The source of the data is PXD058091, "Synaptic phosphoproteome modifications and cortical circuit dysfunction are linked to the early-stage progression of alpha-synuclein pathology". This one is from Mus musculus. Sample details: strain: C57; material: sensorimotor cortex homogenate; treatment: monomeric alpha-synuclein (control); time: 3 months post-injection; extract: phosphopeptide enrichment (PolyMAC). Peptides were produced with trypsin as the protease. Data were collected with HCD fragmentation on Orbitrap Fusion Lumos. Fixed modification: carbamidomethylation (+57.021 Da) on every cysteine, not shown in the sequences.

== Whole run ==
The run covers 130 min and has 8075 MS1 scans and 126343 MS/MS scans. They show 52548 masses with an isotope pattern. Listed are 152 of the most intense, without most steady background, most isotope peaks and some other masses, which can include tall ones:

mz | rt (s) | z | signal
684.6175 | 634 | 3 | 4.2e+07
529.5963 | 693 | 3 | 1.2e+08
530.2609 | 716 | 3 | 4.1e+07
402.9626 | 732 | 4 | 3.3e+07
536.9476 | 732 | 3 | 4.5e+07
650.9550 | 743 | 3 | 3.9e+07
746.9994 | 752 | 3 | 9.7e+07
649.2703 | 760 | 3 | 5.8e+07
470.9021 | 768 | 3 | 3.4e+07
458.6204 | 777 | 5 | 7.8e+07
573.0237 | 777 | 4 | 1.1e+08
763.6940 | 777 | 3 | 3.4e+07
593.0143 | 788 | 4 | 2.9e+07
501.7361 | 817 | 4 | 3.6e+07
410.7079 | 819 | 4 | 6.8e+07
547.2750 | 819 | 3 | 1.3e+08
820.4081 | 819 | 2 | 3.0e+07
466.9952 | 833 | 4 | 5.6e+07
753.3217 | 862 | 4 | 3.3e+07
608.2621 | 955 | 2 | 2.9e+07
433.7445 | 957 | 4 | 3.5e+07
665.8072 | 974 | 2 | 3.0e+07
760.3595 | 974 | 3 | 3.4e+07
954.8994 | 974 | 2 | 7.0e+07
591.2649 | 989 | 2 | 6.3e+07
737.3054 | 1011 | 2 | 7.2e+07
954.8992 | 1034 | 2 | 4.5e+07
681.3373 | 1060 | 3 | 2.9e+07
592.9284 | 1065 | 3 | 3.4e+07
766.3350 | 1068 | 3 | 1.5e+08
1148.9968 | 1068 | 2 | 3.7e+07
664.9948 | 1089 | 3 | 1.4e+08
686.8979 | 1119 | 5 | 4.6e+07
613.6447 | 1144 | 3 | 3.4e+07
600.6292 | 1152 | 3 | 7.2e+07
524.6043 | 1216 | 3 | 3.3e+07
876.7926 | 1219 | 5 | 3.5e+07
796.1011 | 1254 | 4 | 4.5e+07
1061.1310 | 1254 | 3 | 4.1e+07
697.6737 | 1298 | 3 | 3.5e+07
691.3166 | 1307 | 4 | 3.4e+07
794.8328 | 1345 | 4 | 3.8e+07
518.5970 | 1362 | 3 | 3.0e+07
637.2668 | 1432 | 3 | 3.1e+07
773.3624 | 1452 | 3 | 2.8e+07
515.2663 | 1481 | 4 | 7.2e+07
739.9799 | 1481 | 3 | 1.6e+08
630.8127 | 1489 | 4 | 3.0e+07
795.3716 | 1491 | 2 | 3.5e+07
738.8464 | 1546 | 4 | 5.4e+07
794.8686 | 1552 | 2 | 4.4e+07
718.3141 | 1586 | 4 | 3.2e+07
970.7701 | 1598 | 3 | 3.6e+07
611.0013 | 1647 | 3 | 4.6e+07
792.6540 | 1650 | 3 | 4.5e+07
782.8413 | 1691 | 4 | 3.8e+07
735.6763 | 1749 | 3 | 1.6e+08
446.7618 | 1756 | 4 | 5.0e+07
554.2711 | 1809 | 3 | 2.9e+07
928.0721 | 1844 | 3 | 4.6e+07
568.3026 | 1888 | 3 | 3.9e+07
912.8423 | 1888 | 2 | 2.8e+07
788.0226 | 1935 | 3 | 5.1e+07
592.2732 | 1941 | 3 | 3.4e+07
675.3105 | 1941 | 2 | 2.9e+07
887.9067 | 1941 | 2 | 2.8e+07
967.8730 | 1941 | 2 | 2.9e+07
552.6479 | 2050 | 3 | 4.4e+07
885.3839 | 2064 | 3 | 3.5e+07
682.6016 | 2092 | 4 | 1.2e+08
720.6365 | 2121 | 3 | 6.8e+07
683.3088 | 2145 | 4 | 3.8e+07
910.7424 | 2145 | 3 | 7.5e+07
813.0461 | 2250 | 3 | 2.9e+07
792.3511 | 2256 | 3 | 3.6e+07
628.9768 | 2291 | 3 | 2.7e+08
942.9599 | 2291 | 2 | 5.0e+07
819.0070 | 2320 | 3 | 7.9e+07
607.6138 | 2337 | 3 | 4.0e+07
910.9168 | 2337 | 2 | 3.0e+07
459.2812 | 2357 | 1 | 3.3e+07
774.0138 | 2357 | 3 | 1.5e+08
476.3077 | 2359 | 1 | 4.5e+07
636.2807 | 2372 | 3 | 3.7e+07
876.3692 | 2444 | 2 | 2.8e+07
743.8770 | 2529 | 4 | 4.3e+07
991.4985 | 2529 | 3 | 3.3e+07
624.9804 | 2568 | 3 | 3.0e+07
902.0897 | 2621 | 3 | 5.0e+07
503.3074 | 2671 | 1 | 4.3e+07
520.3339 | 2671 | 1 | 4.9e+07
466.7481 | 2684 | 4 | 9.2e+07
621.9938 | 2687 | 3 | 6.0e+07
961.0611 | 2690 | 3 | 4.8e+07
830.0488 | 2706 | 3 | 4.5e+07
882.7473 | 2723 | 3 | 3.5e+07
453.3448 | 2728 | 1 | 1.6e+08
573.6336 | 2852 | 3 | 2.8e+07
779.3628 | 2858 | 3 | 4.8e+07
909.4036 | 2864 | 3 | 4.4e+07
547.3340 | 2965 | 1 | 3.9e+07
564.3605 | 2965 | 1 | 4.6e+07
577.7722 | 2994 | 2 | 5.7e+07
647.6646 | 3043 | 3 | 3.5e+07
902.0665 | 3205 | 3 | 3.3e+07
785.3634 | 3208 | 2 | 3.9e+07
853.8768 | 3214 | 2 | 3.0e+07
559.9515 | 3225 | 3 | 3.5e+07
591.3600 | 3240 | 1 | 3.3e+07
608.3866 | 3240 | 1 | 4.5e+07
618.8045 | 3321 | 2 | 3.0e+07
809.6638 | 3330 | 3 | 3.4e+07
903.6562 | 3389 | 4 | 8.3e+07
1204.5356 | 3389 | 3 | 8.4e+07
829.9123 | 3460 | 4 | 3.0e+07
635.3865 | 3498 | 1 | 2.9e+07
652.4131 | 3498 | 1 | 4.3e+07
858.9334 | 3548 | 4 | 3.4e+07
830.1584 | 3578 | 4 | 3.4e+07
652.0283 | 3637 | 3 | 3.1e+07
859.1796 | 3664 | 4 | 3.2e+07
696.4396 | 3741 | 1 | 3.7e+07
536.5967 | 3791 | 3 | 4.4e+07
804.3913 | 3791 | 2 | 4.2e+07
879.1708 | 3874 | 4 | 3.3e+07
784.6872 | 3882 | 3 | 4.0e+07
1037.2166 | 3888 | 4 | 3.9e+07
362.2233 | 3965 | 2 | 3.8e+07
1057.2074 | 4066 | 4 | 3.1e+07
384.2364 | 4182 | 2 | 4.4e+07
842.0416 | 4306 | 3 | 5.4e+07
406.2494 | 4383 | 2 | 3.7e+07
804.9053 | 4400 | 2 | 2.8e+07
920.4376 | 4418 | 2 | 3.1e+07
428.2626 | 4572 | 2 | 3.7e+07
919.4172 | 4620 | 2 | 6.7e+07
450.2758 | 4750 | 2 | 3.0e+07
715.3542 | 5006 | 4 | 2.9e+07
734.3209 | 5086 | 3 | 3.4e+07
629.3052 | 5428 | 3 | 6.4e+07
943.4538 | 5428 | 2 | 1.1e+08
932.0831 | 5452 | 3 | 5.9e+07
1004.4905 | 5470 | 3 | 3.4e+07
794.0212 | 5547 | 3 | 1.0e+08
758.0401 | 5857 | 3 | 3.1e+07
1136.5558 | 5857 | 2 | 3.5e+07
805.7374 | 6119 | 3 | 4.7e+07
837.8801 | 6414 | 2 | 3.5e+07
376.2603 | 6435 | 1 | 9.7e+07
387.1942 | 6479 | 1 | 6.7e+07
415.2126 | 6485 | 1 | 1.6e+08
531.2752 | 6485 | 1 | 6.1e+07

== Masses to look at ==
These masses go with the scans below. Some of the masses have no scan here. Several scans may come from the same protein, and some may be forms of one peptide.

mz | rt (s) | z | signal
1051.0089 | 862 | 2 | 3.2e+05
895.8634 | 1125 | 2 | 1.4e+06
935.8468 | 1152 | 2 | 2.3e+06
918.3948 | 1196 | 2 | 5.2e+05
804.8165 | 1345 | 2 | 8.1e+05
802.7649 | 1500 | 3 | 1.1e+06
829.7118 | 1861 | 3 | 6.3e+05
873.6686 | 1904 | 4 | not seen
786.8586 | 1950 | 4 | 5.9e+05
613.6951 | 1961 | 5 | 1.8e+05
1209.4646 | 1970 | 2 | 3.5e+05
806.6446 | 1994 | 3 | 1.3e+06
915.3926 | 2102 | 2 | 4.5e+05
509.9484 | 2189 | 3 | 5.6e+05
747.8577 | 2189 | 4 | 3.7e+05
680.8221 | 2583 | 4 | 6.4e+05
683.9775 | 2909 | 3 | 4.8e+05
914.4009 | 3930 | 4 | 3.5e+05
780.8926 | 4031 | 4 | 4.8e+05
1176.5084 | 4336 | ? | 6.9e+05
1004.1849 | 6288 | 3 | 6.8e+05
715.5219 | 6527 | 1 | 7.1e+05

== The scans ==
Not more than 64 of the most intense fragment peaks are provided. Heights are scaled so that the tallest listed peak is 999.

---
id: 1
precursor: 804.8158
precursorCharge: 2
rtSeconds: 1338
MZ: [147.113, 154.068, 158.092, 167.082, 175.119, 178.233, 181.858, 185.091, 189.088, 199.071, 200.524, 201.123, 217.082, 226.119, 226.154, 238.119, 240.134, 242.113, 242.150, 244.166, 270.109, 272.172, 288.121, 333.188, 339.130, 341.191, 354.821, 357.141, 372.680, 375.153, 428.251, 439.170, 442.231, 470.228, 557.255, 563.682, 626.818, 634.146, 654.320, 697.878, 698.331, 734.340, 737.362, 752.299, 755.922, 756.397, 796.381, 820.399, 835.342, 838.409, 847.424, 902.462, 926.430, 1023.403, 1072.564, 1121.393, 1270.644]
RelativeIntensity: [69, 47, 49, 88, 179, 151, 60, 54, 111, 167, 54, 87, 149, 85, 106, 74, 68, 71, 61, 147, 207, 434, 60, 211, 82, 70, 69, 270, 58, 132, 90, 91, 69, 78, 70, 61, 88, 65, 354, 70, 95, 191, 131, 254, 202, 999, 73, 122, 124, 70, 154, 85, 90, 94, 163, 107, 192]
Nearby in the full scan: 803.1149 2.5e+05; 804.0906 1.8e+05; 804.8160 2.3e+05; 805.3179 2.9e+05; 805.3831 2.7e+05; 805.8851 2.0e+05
Peaks accounted for:
175.119: y1
272.172: y2
439.170: y3
752.299: y6
1121.393: y9
217.082: b2
288.121: b3
375.153: b4
158.092: y1-NH3
341.191: y3-H3PO4
654.320: y6-H3PO4
835.342: y7-H3PO4
199.071: b2-H2O
270.109: b3-H2O
357.141: b4-H2O
470.228: b5-H2O
557.255: b6-H2O
1023.403: b10-H2O
189.088: a2
Top hit: DTASLSTT[Phospho]PSES[Phospho]PR
Reliability: favoured
Competing matches: DTASLS[Phospho]TTPSES[Phospho]PR (outside chance)
Too few site-determining ions to place the modification firmly.
Source protein: Gephyrin (Gphn, Q8BUV3)

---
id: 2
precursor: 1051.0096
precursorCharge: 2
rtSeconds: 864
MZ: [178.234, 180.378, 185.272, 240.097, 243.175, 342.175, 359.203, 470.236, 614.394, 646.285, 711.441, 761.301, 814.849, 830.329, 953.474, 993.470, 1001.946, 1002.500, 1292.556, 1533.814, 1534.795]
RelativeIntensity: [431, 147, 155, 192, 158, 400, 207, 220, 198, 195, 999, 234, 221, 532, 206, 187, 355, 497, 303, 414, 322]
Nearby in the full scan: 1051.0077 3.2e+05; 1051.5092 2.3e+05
Peaks accounted for:
614.394: y5
711.441: y6
342.175: b3
470.236: b4
1533.814: y14-H3PO4
Top hit: VNQQPNANDKNS[Phospho]PPKEIK
Reliability: uncertain
Source protein: Ubiquitin carboxyl-terminal hydrolase 14 (Usp14, Q9JMA1), if the peptide is right

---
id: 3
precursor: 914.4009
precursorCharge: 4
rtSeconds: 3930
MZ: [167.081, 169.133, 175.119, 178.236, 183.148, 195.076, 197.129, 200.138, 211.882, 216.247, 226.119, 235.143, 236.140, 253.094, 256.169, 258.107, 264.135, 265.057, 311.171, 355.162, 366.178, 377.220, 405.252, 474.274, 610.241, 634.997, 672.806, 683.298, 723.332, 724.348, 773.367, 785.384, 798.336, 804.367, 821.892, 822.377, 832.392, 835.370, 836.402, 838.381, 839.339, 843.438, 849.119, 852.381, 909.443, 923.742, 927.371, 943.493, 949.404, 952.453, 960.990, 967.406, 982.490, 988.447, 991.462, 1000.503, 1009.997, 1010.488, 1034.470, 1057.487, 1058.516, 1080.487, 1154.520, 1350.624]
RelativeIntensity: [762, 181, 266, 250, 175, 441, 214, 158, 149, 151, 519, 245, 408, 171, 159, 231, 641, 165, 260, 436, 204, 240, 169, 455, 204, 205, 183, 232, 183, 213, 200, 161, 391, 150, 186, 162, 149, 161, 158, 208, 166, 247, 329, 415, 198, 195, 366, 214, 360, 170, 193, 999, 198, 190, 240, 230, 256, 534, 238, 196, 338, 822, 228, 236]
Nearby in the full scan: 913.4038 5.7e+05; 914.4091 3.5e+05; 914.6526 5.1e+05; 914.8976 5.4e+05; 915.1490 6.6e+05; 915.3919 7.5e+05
Peaks accounted for:
982.490: y8
821.892: y14 2+
366.178: b3
610.241: b5
723.332: b6
852.381: b7
967.406: b8
1080.487: b9
724.348: y13-H3PO4 2+
1009.997: y18-H3PO4 2+
1058.516: y19-H3PO4 2+
949.404: b8-H2O
405.252: int PPPL
Top hit: EVHDELEDLPS[Phospho]PPPPLS[Phospho]PPPTTS[Phospho]PHKQTEDK
Reliability: uncertain
Competing matches: EVHDELEDLPS[Phospho]PPPPLS[Phospho]PPPT[Phospho]TSPHKQTEDK (outside chance); EVHDELEDLPS[Phospho]PPPPLS[Phospho]PPPTT[Phospho]SPHKQTEDK (outside chance)
Too few site-determining ions to place the modification firmly.
Source protein: Gephyrin (Gphn, Q8BUV3)

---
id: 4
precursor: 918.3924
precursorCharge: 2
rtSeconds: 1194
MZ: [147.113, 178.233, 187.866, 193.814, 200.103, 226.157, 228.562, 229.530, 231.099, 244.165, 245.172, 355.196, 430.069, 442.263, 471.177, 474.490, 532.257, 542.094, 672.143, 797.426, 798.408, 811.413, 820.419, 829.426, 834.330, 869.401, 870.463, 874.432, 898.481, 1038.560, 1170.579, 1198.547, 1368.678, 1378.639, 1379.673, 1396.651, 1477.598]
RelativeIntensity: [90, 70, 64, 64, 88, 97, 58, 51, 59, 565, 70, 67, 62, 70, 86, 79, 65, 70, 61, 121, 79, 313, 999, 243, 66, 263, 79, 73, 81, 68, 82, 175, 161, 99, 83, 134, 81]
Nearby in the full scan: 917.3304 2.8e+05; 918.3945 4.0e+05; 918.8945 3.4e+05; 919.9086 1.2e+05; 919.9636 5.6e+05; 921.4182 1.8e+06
Peaks accounted for:
147.113: y1
244.165: y2
442.263: y4
200.103: b2
226.157: y2-H2O
797.426: b8-H3PO4
898.481: b9-H3PO4
869.401: prec-H3PO4 2+
Top hit: AQATSRLS[Phospho]TAS[Phospho]CPTPK
Reliability: outside chance
Competing matches: AQATS[Phospho]RLSTAS[Phospho]CPTPK (outside chance); AQAT[Phospho]SRLSTAS[Phospho]CPTPK (outside chance); AQATSRLST[Phospho]AS[Phospho]CPTPK (outside chance)
Too few site-determining ions to place the modification firmly.
Source protein: Gephyrin (Gphn, Q8BUV3), if the peptide is right

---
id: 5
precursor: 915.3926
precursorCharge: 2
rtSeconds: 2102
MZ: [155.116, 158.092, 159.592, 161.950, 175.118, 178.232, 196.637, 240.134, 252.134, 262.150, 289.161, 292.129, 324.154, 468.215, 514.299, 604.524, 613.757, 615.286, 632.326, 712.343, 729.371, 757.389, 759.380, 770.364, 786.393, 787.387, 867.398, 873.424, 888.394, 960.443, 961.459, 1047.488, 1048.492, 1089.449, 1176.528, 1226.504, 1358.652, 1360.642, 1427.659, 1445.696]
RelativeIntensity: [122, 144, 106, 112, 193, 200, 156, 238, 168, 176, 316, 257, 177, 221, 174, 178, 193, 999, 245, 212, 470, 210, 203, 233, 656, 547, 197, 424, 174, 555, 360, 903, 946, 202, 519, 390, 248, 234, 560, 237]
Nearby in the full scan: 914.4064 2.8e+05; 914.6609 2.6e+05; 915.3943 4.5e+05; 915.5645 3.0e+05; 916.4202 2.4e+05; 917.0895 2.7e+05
Peaks accounted for:
262.150: y2
729.371: y6
786.393: y7
873.424: y8
1047.488: y10
1176.528: y11
615.286: y5-NH3
712.343: y6-NH3
252.134: int GPP
1048.492: y10 M+1
Top hit: ASQSS[Phospho]LESSSGPPCIRS
Reliability: uncertain
Competing matches: ASQS[Phospho]SLESSSGPPCIRS (uncertain); AS[Phospho]QSSLESSSGPPCIRS (outside chance)
Too few site-determining ions to place the modification firmly.
Source protein: Regulating synaptic membrane exocytosis protein 1 (Rims1, Q99NE5)

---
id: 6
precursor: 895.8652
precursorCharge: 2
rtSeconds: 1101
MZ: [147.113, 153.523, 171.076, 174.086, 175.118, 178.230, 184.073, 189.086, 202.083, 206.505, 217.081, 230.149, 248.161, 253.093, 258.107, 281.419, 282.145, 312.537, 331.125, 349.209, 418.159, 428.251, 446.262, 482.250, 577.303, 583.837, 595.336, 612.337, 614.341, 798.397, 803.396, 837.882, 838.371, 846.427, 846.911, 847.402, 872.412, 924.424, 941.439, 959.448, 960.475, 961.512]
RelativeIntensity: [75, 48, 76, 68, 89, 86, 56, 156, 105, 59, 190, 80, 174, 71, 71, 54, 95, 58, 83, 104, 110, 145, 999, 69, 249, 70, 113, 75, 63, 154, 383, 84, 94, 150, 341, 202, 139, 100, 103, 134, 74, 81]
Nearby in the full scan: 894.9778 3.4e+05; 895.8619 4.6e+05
Peaks accounted for:
147.113: y1
248.161: y2
349.209: y3
446.262: y4
577.303: y5
803.396: y7
217.081: b2
331.125: b3
418.159: b4
230.149: y2-H2O
428.251: y4-H2O
872.412: y8-H3PO4
959.448: y9-H3PO4
189.086: a2
174.086: int NS-CO
184.073: int NS-H2O
202.083: int NS
Top hit: SENSSTQSS[Phospho]PEMPTTK
Reliability: probable
Source protein: Rap1 GTPase-activating protein 1 (Rap1gap, A2ALS5)

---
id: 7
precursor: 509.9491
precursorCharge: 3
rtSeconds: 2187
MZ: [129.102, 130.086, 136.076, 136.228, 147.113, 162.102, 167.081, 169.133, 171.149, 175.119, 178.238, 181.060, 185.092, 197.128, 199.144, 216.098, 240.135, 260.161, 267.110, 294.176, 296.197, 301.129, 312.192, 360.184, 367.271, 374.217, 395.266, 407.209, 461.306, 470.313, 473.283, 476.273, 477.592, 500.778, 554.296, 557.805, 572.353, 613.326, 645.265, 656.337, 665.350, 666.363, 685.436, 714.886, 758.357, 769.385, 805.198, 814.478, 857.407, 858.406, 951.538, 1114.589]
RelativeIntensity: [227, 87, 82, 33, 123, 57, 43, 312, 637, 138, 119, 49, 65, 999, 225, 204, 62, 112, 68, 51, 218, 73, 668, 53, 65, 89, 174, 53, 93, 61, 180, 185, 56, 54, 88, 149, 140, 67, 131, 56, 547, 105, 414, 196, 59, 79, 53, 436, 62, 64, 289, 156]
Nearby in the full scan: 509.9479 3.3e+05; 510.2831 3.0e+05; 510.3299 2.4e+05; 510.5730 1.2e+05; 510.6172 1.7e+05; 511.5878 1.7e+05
Peaks accounted for:
175.119: y1
374.217: y3
473.283: y4
572.353: y5
685.436: y6
814.478: y7
951.538: y8
476.273: y8 2+
557.805: y9 2+
665.350: y11 2+
714.886: y12 2+
199.144: b2
613.326: y10-NH3 2+
171.149: a2
216.098: int SQ
267.110: int HE
301.129: int YH
136.076: immonium Y
Top hit: VVSQYHELVVQAR
Reliability: secure
Source protein: MICOS complex subunit Mic60 (Immt, Q8CAQ8)

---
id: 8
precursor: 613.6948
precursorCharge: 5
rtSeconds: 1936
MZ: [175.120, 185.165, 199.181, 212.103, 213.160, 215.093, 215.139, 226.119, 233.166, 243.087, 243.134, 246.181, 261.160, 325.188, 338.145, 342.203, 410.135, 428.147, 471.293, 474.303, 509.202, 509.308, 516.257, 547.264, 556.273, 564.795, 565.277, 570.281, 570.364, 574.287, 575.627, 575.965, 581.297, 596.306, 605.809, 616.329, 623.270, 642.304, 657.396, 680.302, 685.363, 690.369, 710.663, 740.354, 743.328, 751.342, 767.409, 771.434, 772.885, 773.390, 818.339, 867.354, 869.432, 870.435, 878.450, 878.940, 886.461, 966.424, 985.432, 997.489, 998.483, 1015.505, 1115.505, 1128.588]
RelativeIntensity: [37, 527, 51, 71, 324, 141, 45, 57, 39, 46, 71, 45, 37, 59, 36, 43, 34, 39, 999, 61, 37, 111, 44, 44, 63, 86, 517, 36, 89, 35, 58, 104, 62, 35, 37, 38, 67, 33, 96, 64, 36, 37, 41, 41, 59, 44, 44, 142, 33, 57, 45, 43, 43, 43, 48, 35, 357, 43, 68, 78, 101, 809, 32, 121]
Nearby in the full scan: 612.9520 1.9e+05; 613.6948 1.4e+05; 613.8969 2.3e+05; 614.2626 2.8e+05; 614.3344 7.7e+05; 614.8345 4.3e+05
Peaks accounted for:
509.308: y5
772.885: y15 2+
878.450: y17 2+
338.145: b3
565.277: b5
680.302: b6
751.342: b7
966.424: b9
869.432: y17-H2O 2+
547.264: b5-H2O
773.390: y15 2+ M+1
Top hit: EHANIDAQSGSQAPNPSTTISPGKS[Phospho]PPPAK
Reliability: outside chance
Competing matches: EHANIDAQSGSQAPNPSTTIS[Phospho]PGKSPPPAK (outside chance); EHANIDAQSGSQAPNPS[Phospho]TTISPGKSPPPAK (outside chance); EHANIDAQSGSQAPNPSTT[Phospho]ISPGKSPPPAK (outside chance)
Too few site-determining ions to place the modification firmly.
Source protein: NAD-dependent protein deacetylase sirtuin-2 (Sirt2, Q8VDQ8)
Further peaks fit a co-eluting peptide: VLEDNSVPQVK (2+, m/z 614.33): b2 213.160, y2 246.181, b3 342.203, y4 471.293, y5 570.364, y6 657.396, y7 771.434, y8 886.461, y9 1015.505, y10 1128.588

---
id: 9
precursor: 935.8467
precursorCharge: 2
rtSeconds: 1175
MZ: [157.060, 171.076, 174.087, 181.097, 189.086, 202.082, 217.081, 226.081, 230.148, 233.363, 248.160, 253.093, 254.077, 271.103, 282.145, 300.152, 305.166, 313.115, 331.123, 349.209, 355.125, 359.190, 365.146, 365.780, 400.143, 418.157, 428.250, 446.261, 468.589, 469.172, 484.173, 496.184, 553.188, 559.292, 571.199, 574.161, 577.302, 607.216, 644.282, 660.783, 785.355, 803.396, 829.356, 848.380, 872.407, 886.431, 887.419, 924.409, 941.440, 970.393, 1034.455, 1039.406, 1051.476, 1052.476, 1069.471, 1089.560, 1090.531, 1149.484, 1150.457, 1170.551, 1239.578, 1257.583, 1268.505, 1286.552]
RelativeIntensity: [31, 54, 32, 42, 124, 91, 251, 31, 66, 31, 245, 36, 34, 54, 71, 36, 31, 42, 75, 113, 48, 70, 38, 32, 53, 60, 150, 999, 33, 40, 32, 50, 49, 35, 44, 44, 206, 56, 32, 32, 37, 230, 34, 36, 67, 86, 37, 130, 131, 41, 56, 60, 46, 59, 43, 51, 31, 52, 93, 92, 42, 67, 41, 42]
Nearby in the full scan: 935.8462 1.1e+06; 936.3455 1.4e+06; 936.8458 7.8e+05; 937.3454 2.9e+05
Relative to scan 6, this peptide measures about 79.96 Da heavier. Recurring here: scan 6's b2, b3, b4, y2, y3, y4, y5 and y7.
Peaks accounted for:
248.160: y2
349.209: y3
446.261: y4
577.302: y5
803.396: y7
970.393: y8
217.081: b2
331.123: b3
418.157: b4
230.148: y2-H2O
428.250: y4-H2O
559.292: y5-H2O
1039.406: y9-H3PO4
313.115: b3-H2O
400.143: b4-H2O
189.086: a2
174.087: int NS-CO
202.082: int NS
Top hit: SENSSTQS[Phospho]S[Phospho]PEMPTTK
Reliability: favoured
Competing matches: SENSST[Phospho]QSS[Phospho]PEMPTTK (outside chance); SENSS[Phospho]TQSS[Phospho]PEMPTTK (outside chance)
Too few site-determining ions to place the modification firmly.
Source protein: Rap1 GTPase-activating protein 1 (Rap1gap, A2ALS5)

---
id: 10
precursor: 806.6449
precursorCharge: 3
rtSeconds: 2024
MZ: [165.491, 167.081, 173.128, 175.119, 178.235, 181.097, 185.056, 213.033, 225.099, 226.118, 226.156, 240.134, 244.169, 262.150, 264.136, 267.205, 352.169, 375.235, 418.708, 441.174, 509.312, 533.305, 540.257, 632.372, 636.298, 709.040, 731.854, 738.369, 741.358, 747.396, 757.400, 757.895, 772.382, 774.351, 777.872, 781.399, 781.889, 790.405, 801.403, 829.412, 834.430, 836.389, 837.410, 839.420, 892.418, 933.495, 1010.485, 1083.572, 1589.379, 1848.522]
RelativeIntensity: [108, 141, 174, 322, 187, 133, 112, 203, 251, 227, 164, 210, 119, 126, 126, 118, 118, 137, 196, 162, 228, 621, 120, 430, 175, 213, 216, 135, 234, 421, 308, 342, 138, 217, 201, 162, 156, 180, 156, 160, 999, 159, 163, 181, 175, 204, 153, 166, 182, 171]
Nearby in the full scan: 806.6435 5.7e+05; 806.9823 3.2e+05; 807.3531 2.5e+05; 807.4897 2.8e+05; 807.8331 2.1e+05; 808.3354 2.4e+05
Peaks accounted for:
175.119: y1
262.150: y2
375.235: y3
533.305: y5
632.372: y6
747.396: y7
834.430: y8
933.495: y9
Top hit: S[Phospho]CDNAS[Phospho]AKSSDSDVSDVSAISR
Reliability: outside chance
Competing matches: S[Phospho]CDNASAKSS[Phospho]DSDVSDVSAISR (outside chance); S[Phospho]CDNASAKS[Phospho]SDSDVSDVSAISR (outside chance); S[Phospho]CDNASAKSSDS[Phospho]DVSDVSAISR (outside chance)
Too few site-determining ions to place the modification firmly.
Source protein: Regulating synaptic membrane exocytosis protein 1 (Rims1, Q99NE5), if the peptide is right

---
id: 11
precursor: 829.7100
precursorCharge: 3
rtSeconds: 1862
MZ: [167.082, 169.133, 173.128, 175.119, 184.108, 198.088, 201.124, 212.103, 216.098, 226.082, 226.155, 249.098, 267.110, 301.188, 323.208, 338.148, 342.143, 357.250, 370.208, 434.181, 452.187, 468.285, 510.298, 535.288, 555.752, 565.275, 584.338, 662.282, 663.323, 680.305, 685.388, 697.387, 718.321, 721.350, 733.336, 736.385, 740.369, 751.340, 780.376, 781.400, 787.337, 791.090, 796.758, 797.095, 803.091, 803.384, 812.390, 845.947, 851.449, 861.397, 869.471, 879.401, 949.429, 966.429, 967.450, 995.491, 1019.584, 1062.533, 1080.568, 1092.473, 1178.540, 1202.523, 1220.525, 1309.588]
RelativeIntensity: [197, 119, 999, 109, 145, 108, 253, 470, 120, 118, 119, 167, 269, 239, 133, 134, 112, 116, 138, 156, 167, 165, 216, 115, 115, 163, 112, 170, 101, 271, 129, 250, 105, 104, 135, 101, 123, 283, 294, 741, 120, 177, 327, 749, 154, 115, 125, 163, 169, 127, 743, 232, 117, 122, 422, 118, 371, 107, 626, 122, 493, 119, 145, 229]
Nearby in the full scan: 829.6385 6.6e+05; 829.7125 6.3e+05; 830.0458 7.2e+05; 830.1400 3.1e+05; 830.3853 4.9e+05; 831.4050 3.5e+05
Peaks accounted for:
301.188: y3
967.450: y9
1178.540: y11
267.110: b2
338.148: b3
452.187: b4
565.275: b5
680.305: b6
751.340: b7
879.401: b8
966.429: b9
555.752: b11 2+
1309.588: b13
370.208: y4-H3PO4
226.082: y4-NH3 2+
584.338: y6-H3PO4
685.388: y7-H3PO4
869.471: y9-H3PO4
949.429: y9-H2O
1080.568: y11-H3PO4
249.098: b2-H2O
434.181: b4-H2O
662.282: b6-H2O
733.336: b7-H2O
861.397: b8-H2O
1092.473: b11-H2O
1220.525: b12-H2O
184.108: int PN-CO
198.088: int QS-H2O
212.103: int PN
216.098: int QS
Top hit: EHANIDAQSGSQAPNPSTTIS[Phospho]PGK
Reliability: probable
Source protein: NAD-dependent protein deacetylase sirtuin-2 (Sirt2, Q8VDQ8)

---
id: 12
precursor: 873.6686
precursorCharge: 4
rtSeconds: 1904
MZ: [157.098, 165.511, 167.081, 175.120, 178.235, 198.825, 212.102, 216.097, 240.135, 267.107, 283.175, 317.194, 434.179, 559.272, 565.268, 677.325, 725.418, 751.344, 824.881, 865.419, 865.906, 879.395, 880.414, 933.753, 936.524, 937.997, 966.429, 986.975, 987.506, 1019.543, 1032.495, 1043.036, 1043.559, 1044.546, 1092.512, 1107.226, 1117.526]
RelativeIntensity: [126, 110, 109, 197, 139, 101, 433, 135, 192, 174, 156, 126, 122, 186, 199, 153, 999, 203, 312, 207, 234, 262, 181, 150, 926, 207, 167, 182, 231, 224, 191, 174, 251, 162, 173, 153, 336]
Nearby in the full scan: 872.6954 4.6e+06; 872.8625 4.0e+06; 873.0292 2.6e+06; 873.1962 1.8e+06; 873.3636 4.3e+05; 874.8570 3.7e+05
Peaks accounted for:
175.120: y1
317.194: y3
936.524: y9
267.107: b2
565.268: b5
751.344: b7
879.395: b8
966.429: b9
434.179: b4-H2O
283.175: int PGK
Top hit: EHANIDAQSGSQAPNPSTTISPGKS[Phospho]PPPAKEAAR
Reliability: outside chance
Competing matches: EHANIDAQSGSQAPNPSTTIS[Phospho]PGKSPPPAKEAAR (outside chance); EHANIDAQSGSQAPNPS[Phospho]TTISPGKSPPPAKEAAR (outside chance)
Too few site-determining ions to place the modification firmly.
Source protein: NAD-dependent protein deacetylase sirtuin-2 (Sirt2, Q8VDQ8), if the peptide is right

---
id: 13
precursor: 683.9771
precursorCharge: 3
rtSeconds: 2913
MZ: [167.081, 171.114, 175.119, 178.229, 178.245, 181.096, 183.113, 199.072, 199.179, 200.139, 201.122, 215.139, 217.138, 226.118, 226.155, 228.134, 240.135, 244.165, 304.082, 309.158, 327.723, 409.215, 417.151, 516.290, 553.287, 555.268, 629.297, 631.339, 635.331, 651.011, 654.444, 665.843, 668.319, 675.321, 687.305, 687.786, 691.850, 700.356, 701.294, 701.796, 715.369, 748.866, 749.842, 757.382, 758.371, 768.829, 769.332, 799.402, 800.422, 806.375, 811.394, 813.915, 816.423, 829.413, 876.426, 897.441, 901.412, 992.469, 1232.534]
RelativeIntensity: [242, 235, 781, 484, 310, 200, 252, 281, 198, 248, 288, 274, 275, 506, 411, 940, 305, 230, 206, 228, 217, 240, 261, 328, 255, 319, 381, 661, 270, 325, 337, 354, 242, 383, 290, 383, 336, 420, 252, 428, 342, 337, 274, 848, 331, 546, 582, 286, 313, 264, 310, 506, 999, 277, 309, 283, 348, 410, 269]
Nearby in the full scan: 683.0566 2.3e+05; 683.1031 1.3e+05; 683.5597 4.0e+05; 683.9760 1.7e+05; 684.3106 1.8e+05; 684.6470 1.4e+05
Peaks accounted for:
175.119: y1
654.444: y5
327.723: y5 2+
631.339: y10 2+
228.134: b2
516.290: y8-H2O 2+
665.843: y11-H3PO4 2+
806.375: y13-H3PO4 2+
200.139: a2
Top hit: LNINS[Phospho]S[Phospho]PDEHEPLLRR
Reliability: probable
Source protein: Bone morphogenetic protein receptor type-2 (Bmpr2, O35607)

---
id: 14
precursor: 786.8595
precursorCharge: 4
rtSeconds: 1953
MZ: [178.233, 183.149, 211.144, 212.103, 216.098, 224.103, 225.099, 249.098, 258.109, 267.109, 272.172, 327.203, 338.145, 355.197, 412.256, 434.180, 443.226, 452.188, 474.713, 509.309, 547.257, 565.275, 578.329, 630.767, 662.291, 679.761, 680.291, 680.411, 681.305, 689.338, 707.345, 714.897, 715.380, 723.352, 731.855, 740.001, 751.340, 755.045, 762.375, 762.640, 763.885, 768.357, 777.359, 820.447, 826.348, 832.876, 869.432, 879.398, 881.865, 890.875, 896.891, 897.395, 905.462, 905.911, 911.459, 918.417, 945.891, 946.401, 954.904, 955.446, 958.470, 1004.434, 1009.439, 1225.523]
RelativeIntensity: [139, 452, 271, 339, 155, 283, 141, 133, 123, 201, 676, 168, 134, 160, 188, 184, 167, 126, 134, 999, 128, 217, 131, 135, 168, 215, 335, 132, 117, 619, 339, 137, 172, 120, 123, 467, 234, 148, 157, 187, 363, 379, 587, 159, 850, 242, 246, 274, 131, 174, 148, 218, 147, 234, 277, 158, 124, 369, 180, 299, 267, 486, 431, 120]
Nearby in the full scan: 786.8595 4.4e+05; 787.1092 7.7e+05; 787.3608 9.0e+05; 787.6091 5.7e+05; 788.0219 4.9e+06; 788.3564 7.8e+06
Compared with scan 11, this peptide measures about 657.30 Da heavier. Recurring here: that scan's b2, b3, b4, b5, b6, b7 and b8. Moved by the same mass: scan 11's y3 to 958.470 (y9 here).
Peaks accounted for:
412.256: y4
509.309: y5
958.470: y9
918.417: y17 2+
267.109: b2
338.145: b3
452.188: b4
565.275: b5
680.291: b6
751.340: b7
879.398: b8
578.329: y6-H3PO4
763.885: y15-H3PO4 2+
869.432: y17-H3PO4 2+
1009.439: y19-NH3 2+
249.098: b2-H2O
434.180: b4-H2O
547.257: b5-H2O
662.291: b6-H2O
474.713: b9-H2O 2+
762.375: prec-H3PO4 4+
Top hit: EHANIDAQSGSQAPNPSTTIS[Phospho]PGKS[Phospho]PPPAK
Reliability: uncertain
Competing matches: EHANIDAQSGSQAPNPSTT[Phospho]ISPGKS[Phospho]PPPAK (outside chance); EHANIDAQSGSQAPNPS[Phospho]TTISPGKS[Phospho]PPPAK (outside chance); EHANIDAQSGSQAPNPST[Phospho]TISPGKS[Phospho]PPPAK (outside chance)
Too few site-determining ions to place the modification firmly.
Source protein: NAD-dependent protein deacetylase sirtuin-2 (Sirt2, Q8VDQ8)

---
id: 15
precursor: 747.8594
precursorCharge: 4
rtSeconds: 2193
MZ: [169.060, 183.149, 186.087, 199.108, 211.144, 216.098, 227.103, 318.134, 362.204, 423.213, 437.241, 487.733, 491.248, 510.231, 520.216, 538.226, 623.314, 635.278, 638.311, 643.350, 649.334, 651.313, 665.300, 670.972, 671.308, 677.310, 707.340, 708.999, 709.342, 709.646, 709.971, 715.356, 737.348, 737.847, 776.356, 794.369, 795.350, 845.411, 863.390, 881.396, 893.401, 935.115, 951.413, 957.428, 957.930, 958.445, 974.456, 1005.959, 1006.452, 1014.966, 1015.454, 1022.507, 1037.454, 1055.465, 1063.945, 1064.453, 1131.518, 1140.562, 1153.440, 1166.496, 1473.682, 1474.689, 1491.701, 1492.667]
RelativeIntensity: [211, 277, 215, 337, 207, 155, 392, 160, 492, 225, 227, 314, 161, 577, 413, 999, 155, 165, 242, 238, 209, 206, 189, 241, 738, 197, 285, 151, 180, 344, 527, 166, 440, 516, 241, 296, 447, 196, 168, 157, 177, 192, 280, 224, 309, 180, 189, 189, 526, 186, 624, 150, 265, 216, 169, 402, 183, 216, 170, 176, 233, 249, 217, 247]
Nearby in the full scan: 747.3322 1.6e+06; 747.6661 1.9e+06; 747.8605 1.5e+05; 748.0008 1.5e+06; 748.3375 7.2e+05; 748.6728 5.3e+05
Peaks accounted for:
362.204: y3
491.248: y4
638.311: y5
1153.440: y10
795.350: y14 2+
1063.945: y19 2+
709.646: y19 3+
211.144: b2
707.340: y6-H3PO4
794.369: y7-H3PO4
881.396: y8-H3PO4
1055.465: y10-H3PO4
1491.701: y14-H3PO4
1014.966: y19-H3PO4 2+
183.149: a2
437.241: int PPLE
538.226: int PESSH
635.278: int PESSHP
1064.453: y19 2+ M+1
Top hit: PIGDIPRIPESSHPPLESSSSS[Phospho]FESQK
Reliability: favoured
Competing matches: PIGDIPRIPESSHPPLESSSS[Phospho]SFESQK (outside chance)
Too few site-determining ions to place the modification firmly.
Source protein: Regulating synaptic membrane exocytosis protein 1 (Rims1, Q99NE5), if the peptide is right

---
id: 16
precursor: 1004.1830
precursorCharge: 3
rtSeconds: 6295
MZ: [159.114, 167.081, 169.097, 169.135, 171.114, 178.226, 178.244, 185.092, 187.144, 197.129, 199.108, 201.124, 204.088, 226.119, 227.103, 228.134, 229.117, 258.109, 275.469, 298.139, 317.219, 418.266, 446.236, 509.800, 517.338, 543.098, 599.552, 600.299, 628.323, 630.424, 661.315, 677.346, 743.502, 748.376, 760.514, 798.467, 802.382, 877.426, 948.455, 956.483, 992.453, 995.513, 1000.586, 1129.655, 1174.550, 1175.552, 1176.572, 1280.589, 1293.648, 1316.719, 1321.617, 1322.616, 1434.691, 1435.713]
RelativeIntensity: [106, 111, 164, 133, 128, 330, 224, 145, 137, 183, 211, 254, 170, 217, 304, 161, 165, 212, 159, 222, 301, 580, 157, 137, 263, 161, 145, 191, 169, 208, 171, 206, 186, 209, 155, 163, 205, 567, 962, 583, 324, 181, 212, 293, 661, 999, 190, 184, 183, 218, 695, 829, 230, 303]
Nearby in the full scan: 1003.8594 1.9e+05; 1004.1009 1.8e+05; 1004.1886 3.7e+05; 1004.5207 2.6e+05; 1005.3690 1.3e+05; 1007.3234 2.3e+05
Peaks accounted for: no assignments
Top hit: no confident match

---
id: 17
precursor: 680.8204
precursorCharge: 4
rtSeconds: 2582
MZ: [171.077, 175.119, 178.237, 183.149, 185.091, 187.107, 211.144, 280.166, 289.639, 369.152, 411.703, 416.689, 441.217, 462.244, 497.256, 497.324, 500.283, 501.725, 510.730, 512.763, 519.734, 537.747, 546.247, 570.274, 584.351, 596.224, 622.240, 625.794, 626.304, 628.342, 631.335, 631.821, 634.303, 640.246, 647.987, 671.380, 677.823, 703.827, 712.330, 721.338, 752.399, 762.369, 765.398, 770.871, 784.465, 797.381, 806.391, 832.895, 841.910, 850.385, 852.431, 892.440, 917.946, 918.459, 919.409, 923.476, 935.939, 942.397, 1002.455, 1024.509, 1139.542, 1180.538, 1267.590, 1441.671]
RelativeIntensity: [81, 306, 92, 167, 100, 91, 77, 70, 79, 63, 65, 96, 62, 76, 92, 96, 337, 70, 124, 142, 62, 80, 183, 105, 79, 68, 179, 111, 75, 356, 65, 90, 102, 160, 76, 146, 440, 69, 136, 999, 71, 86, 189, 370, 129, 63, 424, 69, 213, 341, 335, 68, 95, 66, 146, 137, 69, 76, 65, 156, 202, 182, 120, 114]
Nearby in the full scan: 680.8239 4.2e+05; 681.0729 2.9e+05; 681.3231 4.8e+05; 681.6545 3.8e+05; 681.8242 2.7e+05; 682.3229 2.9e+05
Peaks accounted for:
175.119: y1
500.283: y4
628.342: y6
765.398: y7
852.431: y8
923.476: y9
462.244: y9 2+
1024.509: y10
512.763: y10 2+
1139.542: y11
570.274: y11 2+
1267.590: y12
634.303: y12 2+
677.823: y13 2+
1441.671: y14
721.338: y14 2+
770.871: y15 2+
806.391: y16 2+
841.910: y17 2+
892.440: y18 2+
935.939: y19 2+
640.246: b5
369.152: b6 2+
850.385: b7
519.734: b9 2+
1180.538: b11
625.794: y12-NH3 2+
712.330: y14-H2O 2+
762.369: y15-NH3 2+
797.381: y16-H2O 2+
832.895: y17-H2O 2+
441.217: b4-H3PO4
622.240: b5-H2O
752.399: b7-H3PO4
416.689: b7-H2O 2+
919.409: b8-H2O
510.730: b9-H2O 2+
546.247: b10-H2O 2+
183.149: int PL-CO
187.107: int VS
211.144: int PL
Top hit: SRS[Phospho]QTPLSTAAVSSQDTASHGAPLDR
Reliability: favoured
Competing matches: S[Phospho]RSQTPLSTAAVSSQDTASHGAPLDR (outside chance); SRSQT[Phospho]PLSTAAVSSQDTASHGAPLDR (outside chance)
Too few site-determining ions to place the modification firmly.
Source protein: Regulating synaptic membrane exocytosis protein 1 (Rims1, Q99NE5)

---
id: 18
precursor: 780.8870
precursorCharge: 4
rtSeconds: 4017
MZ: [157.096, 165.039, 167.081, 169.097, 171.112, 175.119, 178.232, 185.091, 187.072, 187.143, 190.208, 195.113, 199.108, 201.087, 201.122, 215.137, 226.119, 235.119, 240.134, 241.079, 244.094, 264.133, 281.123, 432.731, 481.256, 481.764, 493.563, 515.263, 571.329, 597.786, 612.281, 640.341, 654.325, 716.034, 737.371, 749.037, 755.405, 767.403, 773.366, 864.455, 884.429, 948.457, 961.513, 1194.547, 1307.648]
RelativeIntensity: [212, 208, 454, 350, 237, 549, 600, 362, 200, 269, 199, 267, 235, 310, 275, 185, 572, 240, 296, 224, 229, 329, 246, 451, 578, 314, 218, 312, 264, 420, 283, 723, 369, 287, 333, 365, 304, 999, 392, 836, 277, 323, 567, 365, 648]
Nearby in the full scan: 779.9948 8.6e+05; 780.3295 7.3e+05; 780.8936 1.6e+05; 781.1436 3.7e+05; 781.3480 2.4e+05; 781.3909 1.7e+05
Peaks accounted for:
767.403: y7
864.455: y8
432.731: y8 2+
961.513: y9
481.256: y9 2+
1194.547: b10
597.786: b10 2+
1307.648: b11
654.325: b11 2+
226.119: y4-NH3 2+
737.371: b13-H3PO4 2+
Top hit: VKEVHDELEDLPS[Phospho]PPPPLSPPPTTSPHK
Reliability: uncertain
Competing matches: VKEVHDELEDLPSPPPPLS[Phospho]PPPTTSPHK (outside chance)
Too few site-determining ions to place the modification firmly.
Source protein: Gephyrin (Gphn, Q8BUV3), if the peptide is right

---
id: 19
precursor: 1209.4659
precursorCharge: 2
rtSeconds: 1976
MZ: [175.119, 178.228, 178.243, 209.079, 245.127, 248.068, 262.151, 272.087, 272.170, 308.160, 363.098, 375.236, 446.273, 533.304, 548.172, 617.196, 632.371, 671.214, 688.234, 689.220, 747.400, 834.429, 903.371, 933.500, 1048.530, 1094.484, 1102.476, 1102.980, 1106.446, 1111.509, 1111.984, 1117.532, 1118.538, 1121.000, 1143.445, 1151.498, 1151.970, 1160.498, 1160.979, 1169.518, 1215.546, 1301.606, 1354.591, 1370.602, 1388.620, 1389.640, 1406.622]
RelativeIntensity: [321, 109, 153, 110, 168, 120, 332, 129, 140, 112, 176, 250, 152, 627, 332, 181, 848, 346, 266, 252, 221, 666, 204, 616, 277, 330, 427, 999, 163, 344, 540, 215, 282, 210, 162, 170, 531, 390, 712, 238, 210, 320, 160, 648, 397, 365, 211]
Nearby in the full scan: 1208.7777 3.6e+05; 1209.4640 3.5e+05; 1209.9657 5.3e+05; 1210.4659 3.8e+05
Peaks accounted for:
175.119: y1
262.151: y2
375.236: y3
446.273: y4
533.304: y5
632.371: y6
747.400: y7
834.429: y8
933.500: y9
1048.530: y10
248.068: b2
363.098: b3
548.172: b5
245.127: y2-NH3
1117.532: y11-H3PO4
1406.622: y14-H3PO4
617.196: b6-H3PO4
688.234: b7-H3PO4
903.371: b9-H3PO4
1118.538: y11-H3PO4 M+1
Top hit: SCDNAS[Phospho]AKSSDS[Phospho]DVSDVSAISR
Reliability: outside chance
Competing matches: SCDNASAKS[Phospho]SDS[Phospho]DVSDVSAISR (outside chance); SCDNASAKSS[Phospho]DS[Phospho]DVSDVSAISR (outside chance); SCDNAS[Phospho]AKSS[Phospho]DSDVSDVSAISR (outside chance)
Too few site-determining ions to place the modification firmly.
Source protein: Regulating synaptic membrane exocytosis protein 1 (Rims1, Q99NE5)

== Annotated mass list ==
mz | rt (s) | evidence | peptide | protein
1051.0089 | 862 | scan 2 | VNQQPNANDKNS[Phospho]PPKEIK (uncertain) | Usp14, if the peptide is right
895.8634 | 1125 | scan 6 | SENSSTQSS[Phospho]PEMPTTK | Rap1gap
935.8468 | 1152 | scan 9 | SENSSTQS[Phospho]S[Phospho]PEMPTTK (site uncertain) | Rap1gap
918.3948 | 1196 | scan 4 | AQATSRLS[Phospho]TAS[Phospho]CPTPK (only a guess) | Gphn, if the peptide is right
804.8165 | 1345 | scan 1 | DTASLSTT[Phospho]PSES[Phospho]PR (site uncertain) | Gphn
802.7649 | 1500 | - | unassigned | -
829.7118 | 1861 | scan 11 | EHANIDAQSGSQAPNPSTTIS[Phospho]PGK | Sirt2
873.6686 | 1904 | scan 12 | EHANIDAQSGSQAPNPSTTISPGKS[Phospho]PPPAKEAAR (only a guess) | Sirt2, if the peptide is right
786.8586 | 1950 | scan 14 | EHANIDAQSGSQAPNPSTTIS[Phospho]PGKS[Phospho]PPPAK (site uncertain) | Sirt2
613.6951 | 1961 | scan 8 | EHANIDAQSGSQAPNPSTTISPGKS[Phospho]PPPAK (site uncertain) | Sirt2
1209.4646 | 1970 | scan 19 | SCDNAS[Phospho]AKSSDS[Phospho]DVSDVSAISR (site uncertain) | Rims1
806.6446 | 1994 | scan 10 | S[Phospho]CDNAS[Phospho]AKSSDSDVSDVSAISR (only a guess) | Rims1, if the peptide is right
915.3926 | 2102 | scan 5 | ASQSS[Phospho]LESSSGPPCIRS (site uncertain) | Rims1
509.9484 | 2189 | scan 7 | VVSQYHELVVQAR | Immt
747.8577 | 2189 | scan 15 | PIGDIPRIPESSHPPLESSSSS[Phospho]FESQK (uncertain) | Rims1, if the peptide is right
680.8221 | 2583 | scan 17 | SRS[Phospho]QTPLSTAAVSSQDTASHGAPLDR (site uncertain) | Rims1
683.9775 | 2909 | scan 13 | LNINS[Phospho]S[Phospho]PDEHEPLLRR | Bmpr2
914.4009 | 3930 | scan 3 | EVHDELEDLPS[Phospho]PPPPLS[Phospho]PPPTTS[Phospho]PHKQTEDK (site uncertain) | Gphn
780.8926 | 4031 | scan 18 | VKEVHDELEDLPS[Phospho]PPPPLSPPPTTSPHK (only a guess) | Gphn, if the peptide is right
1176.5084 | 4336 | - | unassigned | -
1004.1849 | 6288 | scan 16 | unassigned | -
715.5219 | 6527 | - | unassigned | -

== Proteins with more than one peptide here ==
- Scans 1 and 3: 2 peptides of Gephyrin (Gphn, Q8BUV3). These scans cover residues 178-208 and 259-272 of its 769 residues. Scans 4 and 18 may belong here too.
- Scans 5, 17 and 19: 3 peptides of Regulating synaptic membrane exocytosis protein 1 (Rims1, Q99NE5). These scans cover residues 239-264, 1102-1123 and 1447-1463 of its 1463 residues. Scans 10 and 15 may belong here too.
- Scans 8, 11 and 14: 2 peptides of NAD-dependent protein deacetylase sirtuin-2 (Sirt2, Q8VDQ8). These scans cover residues 348-377 of its 389 residues. Scan 12 may belong here too.